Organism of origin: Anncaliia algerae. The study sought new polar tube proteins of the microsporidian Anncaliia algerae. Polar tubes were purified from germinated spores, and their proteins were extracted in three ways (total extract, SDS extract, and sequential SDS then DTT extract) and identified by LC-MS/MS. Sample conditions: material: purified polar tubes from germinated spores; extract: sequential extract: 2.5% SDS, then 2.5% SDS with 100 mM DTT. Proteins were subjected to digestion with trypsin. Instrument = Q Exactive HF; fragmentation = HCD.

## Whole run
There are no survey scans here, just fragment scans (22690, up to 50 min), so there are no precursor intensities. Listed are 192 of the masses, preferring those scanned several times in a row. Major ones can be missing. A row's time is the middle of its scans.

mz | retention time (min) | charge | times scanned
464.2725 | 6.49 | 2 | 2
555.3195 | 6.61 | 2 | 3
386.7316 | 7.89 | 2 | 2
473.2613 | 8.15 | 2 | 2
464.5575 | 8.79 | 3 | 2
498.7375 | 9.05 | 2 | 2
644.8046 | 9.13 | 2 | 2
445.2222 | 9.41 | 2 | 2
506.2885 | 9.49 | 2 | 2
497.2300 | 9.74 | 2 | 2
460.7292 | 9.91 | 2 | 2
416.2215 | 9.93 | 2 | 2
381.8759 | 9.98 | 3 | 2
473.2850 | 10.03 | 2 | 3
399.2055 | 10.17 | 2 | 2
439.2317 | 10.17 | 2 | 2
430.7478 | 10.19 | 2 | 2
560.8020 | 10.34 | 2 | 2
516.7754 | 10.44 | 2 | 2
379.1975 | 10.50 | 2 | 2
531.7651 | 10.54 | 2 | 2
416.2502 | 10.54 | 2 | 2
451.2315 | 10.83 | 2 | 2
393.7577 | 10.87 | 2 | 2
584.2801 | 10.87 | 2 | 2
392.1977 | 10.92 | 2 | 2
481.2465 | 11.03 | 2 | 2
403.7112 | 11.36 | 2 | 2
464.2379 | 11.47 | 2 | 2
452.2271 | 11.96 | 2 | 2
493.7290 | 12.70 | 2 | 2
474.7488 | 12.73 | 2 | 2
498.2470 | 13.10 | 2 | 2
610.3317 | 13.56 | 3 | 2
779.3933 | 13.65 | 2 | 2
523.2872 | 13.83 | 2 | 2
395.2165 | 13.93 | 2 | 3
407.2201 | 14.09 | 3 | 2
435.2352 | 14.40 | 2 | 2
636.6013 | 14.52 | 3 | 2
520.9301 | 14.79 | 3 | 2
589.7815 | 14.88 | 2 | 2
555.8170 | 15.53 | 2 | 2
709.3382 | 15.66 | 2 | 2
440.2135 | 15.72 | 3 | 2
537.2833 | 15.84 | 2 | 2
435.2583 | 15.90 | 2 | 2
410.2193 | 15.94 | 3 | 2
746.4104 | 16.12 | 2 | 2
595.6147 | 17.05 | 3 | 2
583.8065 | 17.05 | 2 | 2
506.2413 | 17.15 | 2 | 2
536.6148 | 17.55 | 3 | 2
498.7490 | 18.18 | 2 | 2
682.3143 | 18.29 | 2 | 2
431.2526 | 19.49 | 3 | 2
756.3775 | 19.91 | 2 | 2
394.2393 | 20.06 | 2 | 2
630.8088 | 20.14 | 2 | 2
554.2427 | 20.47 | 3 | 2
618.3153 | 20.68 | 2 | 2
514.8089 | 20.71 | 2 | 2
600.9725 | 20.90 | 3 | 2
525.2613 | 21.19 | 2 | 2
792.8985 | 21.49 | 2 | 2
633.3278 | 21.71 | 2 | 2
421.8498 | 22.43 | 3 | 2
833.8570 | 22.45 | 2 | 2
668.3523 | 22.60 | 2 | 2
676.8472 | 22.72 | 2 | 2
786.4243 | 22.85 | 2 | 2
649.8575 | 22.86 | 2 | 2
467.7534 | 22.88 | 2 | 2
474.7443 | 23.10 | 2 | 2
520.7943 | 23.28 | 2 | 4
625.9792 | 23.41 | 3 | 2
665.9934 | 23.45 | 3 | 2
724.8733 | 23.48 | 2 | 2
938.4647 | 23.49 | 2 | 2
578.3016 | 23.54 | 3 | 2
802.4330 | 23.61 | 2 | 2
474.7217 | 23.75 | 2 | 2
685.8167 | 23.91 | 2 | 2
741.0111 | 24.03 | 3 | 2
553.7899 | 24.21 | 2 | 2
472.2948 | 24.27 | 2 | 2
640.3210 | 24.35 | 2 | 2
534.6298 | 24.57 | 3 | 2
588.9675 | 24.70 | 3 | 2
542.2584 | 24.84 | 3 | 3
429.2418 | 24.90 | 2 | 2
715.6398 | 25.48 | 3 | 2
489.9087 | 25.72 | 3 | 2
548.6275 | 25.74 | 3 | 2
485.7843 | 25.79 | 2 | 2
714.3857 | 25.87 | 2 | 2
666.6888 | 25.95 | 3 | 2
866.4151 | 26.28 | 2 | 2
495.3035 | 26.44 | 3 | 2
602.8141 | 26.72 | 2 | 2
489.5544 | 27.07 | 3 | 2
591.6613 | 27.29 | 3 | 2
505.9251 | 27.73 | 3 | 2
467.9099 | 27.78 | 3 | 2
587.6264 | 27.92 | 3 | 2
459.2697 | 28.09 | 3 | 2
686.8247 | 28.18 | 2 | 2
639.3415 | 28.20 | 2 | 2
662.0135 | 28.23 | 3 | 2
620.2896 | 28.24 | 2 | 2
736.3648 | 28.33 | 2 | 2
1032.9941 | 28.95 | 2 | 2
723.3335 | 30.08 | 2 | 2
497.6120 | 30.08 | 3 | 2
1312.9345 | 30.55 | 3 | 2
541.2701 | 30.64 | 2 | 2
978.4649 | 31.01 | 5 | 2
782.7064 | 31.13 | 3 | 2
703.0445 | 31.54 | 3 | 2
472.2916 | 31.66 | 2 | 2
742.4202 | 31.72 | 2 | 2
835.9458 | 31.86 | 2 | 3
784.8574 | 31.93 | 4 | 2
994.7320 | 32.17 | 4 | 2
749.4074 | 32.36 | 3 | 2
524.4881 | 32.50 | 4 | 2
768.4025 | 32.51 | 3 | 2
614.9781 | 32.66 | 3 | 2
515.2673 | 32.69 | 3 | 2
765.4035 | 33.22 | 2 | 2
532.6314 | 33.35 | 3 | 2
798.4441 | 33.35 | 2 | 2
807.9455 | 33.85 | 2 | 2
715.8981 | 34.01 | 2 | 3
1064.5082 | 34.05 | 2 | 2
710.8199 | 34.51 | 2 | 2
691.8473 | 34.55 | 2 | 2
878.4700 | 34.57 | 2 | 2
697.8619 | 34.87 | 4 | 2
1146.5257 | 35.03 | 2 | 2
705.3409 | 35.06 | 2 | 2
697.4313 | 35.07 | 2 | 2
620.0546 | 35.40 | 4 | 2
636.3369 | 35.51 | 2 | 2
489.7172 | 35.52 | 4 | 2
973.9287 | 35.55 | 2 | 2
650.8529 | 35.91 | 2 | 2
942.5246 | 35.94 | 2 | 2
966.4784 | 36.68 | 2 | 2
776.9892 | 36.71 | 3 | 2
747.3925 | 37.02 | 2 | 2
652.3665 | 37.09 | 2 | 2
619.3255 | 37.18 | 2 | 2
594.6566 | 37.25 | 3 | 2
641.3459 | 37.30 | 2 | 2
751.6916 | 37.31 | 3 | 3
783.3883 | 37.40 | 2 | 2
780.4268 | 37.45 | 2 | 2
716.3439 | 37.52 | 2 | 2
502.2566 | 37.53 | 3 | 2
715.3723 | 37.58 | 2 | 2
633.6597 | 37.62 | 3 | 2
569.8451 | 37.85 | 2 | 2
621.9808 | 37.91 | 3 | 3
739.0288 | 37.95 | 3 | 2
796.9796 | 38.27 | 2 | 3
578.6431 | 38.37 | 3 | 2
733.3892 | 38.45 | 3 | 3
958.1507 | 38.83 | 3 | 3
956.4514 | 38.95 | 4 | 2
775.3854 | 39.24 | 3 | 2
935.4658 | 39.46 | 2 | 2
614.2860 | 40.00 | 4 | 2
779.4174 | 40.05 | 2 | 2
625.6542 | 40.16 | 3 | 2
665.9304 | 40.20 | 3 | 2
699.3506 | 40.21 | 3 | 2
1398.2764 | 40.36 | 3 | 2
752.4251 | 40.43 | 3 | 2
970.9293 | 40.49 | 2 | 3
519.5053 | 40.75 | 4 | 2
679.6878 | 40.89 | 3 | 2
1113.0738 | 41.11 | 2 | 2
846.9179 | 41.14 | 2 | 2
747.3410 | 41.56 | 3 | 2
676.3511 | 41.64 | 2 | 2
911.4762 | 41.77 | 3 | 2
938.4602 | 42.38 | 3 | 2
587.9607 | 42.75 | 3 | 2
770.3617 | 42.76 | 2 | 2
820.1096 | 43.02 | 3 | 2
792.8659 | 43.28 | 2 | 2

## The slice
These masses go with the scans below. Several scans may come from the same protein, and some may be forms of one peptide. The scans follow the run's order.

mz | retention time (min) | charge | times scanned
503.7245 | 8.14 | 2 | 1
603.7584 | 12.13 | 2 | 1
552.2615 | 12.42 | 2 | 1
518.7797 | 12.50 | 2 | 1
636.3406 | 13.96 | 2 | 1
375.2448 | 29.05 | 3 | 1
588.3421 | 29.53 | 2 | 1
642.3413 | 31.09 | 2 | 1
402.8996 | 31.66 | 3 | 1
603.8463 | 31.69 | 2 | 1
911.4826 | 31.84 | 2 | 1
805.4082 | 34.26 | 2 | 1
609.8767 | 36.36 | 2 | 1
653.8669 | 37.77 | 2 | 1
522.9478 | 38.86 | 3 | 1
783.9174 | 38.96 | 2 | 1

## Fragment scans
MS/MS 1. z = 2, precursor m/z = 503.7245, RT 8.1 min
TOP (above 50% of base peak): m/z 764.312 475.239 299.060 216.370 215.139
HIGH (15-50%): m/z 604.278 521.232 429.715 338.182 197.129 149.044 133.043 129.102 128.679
Marked peaks:
133.043  immonium C(cam)
215.139  a2
338.182  y2
475.239  y3
604.278  y4
764.312  y5
Peptide matches:
1. EIC(+57.02)EHYR: 0.99
Protein: RNA helicase (H312_02876, A0A059EYA8)

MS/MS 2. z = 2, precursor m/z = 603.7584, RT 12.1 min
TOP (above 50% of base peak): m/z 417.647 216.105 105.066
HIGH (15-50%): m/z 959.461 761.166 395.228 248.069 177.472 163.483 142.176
Marked peaks:
248.069  b2
395.228  y3
959.461  y8
Peptide matches:
1. SC(+57.02)YANESTFK: 0.55
Protein: Phosphatidylinositol transfer protein N-terminal domain-containing protein (H312_00779, A0A059F420), if the peptide is right

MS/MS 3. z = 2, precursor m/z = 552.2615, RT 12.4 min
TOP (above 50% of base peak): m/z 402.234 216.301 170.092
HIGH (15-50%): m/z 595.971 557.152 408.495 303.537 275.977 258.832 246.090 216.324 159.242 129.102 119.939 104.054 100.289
Marked peaks:
104.054  immonium M
129.102  y1-H2O
246.090  b2
402.234  y4
Peptide matches:
1. NMNLNDPSAK: 0.60
Protein: T-complex protein 1, alpha subunit (H312_01621, A0A059F1W6), if the peptide is right

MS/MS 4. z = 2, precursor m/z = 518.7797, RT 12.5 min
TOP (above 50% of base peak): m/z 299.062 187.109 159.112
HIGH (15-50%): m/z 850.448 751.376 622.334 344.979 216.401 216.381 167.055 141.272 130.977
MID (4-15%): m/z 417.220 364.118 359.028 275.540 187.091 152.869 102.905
Marked peaks:
159.112  a2
187.109  b2
417.220  y8-NH3^2+
622.334  y6
751.376  y7
850.448  y8
Peptide matches:
1. SVVETSISSK: 0.90
Protein: T-complex protein 1, alpha subunit (H312_01621, A0A059F1W6)

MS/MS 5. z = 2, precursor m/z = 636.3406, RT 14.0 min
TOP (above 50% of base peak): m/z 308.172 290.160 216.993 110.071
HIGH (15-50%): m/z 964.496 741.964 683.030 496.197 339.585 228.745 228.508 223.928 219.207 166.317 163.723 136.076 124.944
Marked peaks:
110.071  immonium H
136.076  immonium Y
290.160  b3-H2O
308.172  b3
964.496  y9
Peptide matches:
1. GIHPSNVISGYK: 0.60
Protein: T-complex protein 1, alpha subunit (H312_01621, A0A059F1W6), if the peptide is right

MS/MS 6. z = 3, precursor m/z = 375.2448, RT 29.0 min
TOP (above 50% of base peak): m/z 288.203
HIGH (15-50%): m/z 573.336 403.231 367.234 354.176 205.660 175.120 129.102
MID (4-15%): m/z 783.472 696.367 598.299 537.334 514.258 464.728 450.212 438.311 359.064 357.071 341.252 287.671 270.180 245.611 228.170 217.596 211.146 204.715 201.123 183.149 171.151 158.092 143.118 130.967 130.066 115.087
Marked peaks:
158.092  y1-NH3
175.120  y1
211.146  b2-NH3
228.170  b2
288.203  y2
341.252  b3
403.231  y3
438.311  b4
573.336  y5
783.472  y7
Peptide matches:
1. VKLPLGIDIR: 0.99
Protein: T-complex protein 1, alpha subunit (H312_01621, A0A059F1W6)

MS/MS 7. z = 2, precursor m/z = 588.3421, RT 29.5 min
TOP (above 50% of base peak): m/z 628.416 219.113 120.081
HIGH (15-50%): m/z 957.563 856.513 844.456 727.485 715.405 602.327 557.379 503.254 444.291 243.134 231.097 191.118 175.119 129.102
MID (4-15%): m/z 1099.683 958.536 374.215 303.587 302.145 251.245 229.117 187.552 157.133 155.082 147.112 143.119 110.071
Marked peaks:
120.081  immonium F
175.119  y1
191.118  a2
219.113  b2
229.117  internal-EV
231.097  internal-TE
302.145  b3-H2O
444.291  y4
557.379  y5
628.416  y6
727.485  y7
856.513  y8
957.563  y9
Peptide matches:
1. FATEVAIGVLR: 0.99
Protein: T-complex protein 1, alpha subunit (H312_01621, A0A059F1W6)
Another precursor seems to contribute: FAIELVEQAR/2 at m/z 588.32, with y3 374.215, y4 503.254, y5 602.327, y6 715.405, y7 844.456

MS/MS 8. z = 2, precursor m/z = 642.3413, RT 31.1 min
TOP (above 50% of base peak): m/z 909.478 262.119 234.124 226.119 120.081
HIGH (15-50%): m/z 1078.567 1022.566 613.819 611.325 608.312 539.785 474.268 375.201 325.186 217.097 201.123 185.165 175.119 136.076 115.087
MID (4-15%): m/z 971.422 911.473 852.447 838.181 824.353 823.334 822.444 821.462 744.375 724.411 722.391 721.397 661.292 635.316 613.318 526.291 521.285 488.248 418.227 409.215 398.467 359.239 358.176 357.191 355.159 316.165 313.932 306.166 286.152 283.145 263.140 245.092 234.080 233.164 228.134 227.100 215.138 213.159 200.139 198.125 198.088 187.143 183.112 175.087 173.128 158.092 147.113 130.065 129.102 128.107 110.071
Marked peaks:
120.081  immonium F
158.092  y1-NH3
173.128  internal-IS-CO
175.119  y1
183.112  internal-IS-H2O
187.143  internal-TI-CO
201.123  internal-IS
215.138  internal-TI
234.124  a2
245.092  b2-NH3
262.119  b2
286.152  y2-NH3
357.191  b3-H2O
358.176  b3-NH3
375.201  b3
521.285  y4
608.312  y5
721.397  y6
822.444  y7
909.478  y8
1022.566  y9
Peptide matches:
1. NFISTISAFQR: 0.99
Protein: AMP-dependent synthetase/ligase domain-containing protein (H312_00407, A0A059F4M4)

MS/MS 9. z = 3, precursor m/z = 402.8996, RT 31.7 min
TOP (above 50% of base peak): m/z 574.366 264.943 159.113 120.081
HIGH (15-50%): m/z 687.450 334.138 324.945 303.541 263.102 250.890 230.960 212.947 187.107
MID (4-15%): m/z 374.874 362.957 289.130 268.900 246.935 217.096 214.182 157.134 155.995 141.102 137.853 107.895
Marked peaks:
120.081  immonium F
159.113  a2
187.107  b2
334.138  internal-FDA
574.366  y5
687.450  y6
Peptide matches:
1. SVFDALSALKR: 0.90
Protein: T-complex protein 1, alpha subunit (H312_01621, A0A059F1W6)

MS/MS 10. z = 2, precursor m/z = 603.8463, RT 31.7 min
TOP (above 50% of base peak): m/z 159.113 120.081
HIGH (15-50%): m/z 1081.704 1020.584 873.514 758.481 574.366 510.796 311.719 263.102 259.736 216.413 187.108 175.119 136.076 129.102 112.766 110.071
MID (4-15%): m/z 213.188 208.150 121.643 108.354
Marked peaks:
120.081  immonium F
159.113  a2
175.119  y1
187.108  b2
263.102  internal-FD
510.796  y9^2+
574.366  y5
758.481  y7
873.514  y8
1020.584  y9
Peptide matches:
1. SVFDALSALKR: 0.99
Protein: T-complex protein 1, alpha subunit (H312_01621, A0A059F1W6)

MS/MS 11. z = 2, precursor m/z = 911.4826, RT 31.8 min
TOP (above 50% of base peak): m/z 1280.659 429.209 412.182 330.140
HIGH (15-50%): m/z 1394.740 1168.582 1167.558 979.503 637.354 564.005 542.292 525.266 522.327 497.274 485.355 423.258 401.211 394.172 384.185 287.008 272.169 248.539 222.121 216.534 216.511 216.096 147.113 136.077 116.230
Marked peaks:
136.077  immonium Y
147.113  y1
216.096  b3
330.140  b4
401.211  a5
412.182  b5-NH3
423.258  y3
429.209  b5
522.327  y4
525.266  b6-NH3
542.292  b6
637.354  y5
979.503  y9
1168.582  b13-NH3
1280.659  y12
Peptide matches:
1. SGANVILTSGGIDDVYIK: 0.99
Protein: T-complex protein 1, alpha subunit (H312_01621, A0A059F1W6)

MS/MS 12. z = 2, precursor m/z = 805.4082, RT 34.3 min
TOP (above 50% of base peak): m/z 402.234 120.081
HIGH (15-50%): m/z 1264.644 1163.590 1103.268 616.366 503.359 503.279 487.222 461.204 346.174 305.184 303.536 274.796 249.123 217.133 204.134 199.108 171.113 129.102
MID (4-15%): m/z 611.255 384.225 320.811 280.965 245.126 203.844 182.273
Marked peaks:
120.081  immonium F
129.102  y1-H2O
171.113  a2
199.108  b2
204.134  y2
217.133  internal-PF-CO
245.126  internal-PF
249.123  internal-FT
305.184  y3
346.174  b3
384.225  y4-H2O
402.234  y4
461.204  internal-PFTD
503.279  y5
616.366  y6
1163.590  y11
1264.644  y12
Peptide matches:
1. TPFTDFGEVITPTGK: 0.99
Protein: AMP-dependent synthetase/ligase domain-containing protein (H312_00407, A0A059F4M4)

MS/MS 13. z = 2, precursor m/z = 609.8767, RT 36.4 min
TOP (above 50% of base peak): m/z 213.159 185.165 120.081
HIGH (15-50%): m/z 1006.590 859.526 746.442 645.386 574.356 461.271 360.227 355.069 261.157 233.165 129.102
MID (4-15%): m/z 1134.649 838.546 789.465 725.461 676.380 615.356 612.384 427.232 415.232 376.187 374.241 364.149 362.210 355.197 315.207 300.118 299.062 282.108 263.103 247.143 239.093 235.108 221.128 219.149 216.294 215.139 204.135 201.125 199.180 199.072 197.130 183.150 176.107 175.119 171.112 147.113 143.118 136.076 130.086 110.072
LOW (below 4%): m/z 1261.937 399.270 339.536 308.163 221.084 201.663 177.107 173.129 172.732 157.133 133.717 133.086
Marked peaks:
120.081  immonium F
129.102  y1-H2O
130.086  y1-NH3
143.118  internal-LG-CO
147.113  y1
171.112  internal-LG
173.129  internal-IS-CO
185.165  a2
197.130  internal-LT-H2O
201.125  internal-IS
204.135  y2
213.159  b2
215.139  internal-LT
219.149  internal-VF-CO
247.143  internal-VF
261.157  y3
360.227  b3
362.210  internal-FLT
374.241  y4
461.271  y5
574.356  b5
645.386  b6
746.442  y8
859.526  y9
1006.590  y10
Peptide matches:
1. IVFLTAISLGGK: 0.99
Protein: AMP-dependent synthetase/ligase domain-containing protein (H312_00407, A0A059F4M4)

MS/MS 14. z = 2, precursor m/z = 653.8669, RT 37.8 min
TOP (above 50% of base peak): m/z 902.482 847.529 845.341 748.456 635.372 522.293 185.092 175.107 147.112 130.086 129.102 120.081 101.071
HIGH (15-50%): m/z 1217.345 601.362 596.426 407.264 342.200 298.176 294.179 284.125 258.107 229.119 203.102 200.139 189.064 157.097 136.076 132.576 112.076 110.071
Marked peaks:
101.071  immonium Q
120.081  immonium F
129.102  y1-H2O
130.086  y1-NH3
147.112  y1
175.107  a2
185.092  b2-H2O
203.102  b2
229.119  internal-EV
258.107  internal-QE
294.179  y2
342.200  internal-EVL
407.264  y3
522.293  y4
635.372  y5
748.456  y6
847.529  y7
Peptide matches:
1. TTQEVLIDLFK: 0.99
Protein: AMP-dependent synthetase/ligase domain-containing protein (H312_00407, A0A059F4M4)

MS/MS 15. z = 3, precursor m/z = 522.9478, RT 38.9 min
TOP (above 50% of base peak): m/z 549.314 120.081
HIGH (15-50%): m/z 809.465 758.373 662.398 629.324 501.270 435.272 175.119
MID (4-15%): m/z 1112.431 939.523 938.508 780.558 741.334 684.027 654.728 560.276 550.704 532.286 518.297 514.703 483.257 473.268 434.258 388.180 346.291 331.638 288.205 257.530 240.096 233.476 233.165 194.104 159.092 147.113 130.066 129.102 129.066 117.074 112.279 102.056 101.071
Marked peaks:
101.071  immonium Q
102.056  immonium E
120.081  immonium F
175.119  y1
288.205  y2
388.180  b4
435.272  y3
473.268  a5
483.257  b5-H2O
501.270  b5
532.286  y4-NH3
549.314  y4
629.324  b6
662.398  y5
741.334  b7-NH3
758.373  b7
809.465  y6
938.508  y7
Peptide matches:
1. KGDSLQEFLNFLR: 0.99
Protein: Uncharacterized protein (H312_02411, A0A059EZ44)

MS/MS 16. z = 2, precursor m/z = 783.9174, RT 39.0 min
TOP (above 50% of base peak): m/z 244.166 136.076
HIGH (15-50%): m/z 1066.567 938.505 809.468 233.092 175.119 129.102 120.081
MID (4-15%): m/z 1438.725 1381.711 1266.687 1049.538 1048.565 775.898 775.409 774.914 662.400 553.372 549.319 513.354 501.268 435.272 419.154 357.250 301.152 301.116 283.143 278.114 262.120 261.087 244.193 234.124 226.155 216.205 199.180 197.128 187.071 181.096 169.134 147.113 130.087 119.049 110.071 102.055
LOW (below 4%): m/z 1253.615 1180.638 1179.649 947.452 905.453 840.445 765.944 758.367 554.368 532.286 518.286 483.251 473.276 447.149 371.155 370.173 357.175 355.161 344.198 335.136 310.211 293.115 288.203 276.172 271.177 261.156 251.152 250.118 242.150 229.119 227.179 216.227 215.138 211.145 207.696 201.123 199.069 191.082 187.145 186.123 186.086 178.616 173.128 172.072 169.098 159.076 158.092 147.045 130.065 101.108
The same neutral mass as scan 15, at another charge and at about the same time. Recurring here: scan 15's b7, y1, y2, y3, y4, y5, y6 and y7.
Marked peaks:
101.108  a1
102.055  immonium E
120.081  immonium F
158.092  y1-NH3
169.098  b2-NH3
175.119  y1
186.123  b2
271.177  y2-NH3
283.143  b3-H2O
288.203  y2
301.152  b3
370.173  b4-H2O
371.155  b4-NH3
435.272  y3
473.276  a5
483.251  b5-H2O
501.268  b5
532.286  y4-NH3
549.319  y4
662.400  y5
758.367  b7
774.914  parent-H2O^2+
775.409  parent-NH3^2+
809.468  y6
938.505  y7
1048.565  y8-H2O
1049.538  y8-NH3
1066.567  y8
1179.649  y9
1266.687  y10
1381.711  y11
1438.725  y12
Peptide matches:
1. KGDSLQEFLNFLR: 0.99
Protein: Uncharacterized protein (H312_02411, A0A059EZ44)

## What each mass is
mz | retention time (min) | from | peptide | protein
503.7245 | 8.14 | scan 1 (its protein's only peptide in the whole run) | EIC(+57.02)EHYR | RNA helicase (A0A059EYA8) (rests on one peptide)
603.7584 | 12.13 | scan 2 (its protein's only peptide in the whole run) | SC(+57.02)YANESTFK (uncertain) | Phosphatidylinositol transfer protein N-terminal domain-containing protein (A0A059F420), if the peptide is right (rests on one peptide)
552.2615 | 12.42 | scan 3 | NMNLNDPSAK (uncertain) | T-complex protein 1, alpha subunit (A0A059F1W6), if the peptide is right
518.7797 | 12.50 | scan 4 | SVVETSISSK | T-complex protein 1, alpha subunit (A0A059F1W6)
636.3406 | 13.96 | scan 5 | GIHPSNVISGYK (uncertain) | T-complex protein 1, alpha subunit (A0A059F1W6), if the peptide is right
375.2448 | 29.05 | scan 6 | VKLPLGIDIR | T-complex protein 1, alpha subunit (A0A059F1W6)
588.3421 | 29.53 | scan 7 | FATEVAIGVLR | T-complex protein 1, alpha subunit (A0A059F1W6)
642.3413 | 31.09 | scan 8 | NFISTISAFQR | AMP-dependent synthetase/ligase domain-containing protein (A0A059F4M4)
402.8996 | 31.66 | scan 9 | SVFDALSALKR | T-complex protein 1, alpha subunit (A0A059F1W6)
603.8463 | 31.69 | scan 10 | SVFDALSALKR | T-complex protein 1, alpha subunit (A0A059F1W6)
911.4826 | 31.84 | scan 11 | SGANVILTSGGIDDVYIK | T-complex protein 1, alpha subunit (A0A059F1W6)
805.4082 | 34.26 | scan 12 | TPFTDFGEVITPTGK | AMP-dependent synthetase/ligase domain-containing protein (A0A059F4M4)
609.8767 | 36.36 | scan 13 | IVFLTAISLGGK | AMP-dependent synthetase/ligase domain-containing protein (A0A059F4M4)
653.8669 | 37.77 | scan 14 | TTQEVLIDLFK | AMP-dependent synthetase/ligase domain-containing protein (A0A059F4M4)
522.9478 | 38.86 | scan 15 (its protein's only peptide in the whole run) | KGDSLQEFLNFLR | Uncharacterized protein (A0A059EZ44) (rests on one peptide)
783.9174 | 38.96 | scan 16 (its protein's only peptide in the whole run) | KGDSLQEFLNFLR | Uncharacterized protein (A0A059EZ44) (rests on one peptide)

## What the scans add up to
- Scans 4, 6, 7, 9, 10 and 11: 5 peptides of T-complex protein 1, alpha subunit (H312_01621, A0A059F1W6). These scans cover residues 154-163, 250-259, 287-304, 394-404 and 515-525 of its 537 residues. Scans 3 and 5 may belong here too.
- Scans 8, 12, 13 and 14: 4 peptides of AMP-dependent synthetase/ligase domain-containing protein (H312_00407, A0A059F4M4). These scans cover residues 62-72, 237-247, 276-287 and 580-594 of its 616 residues.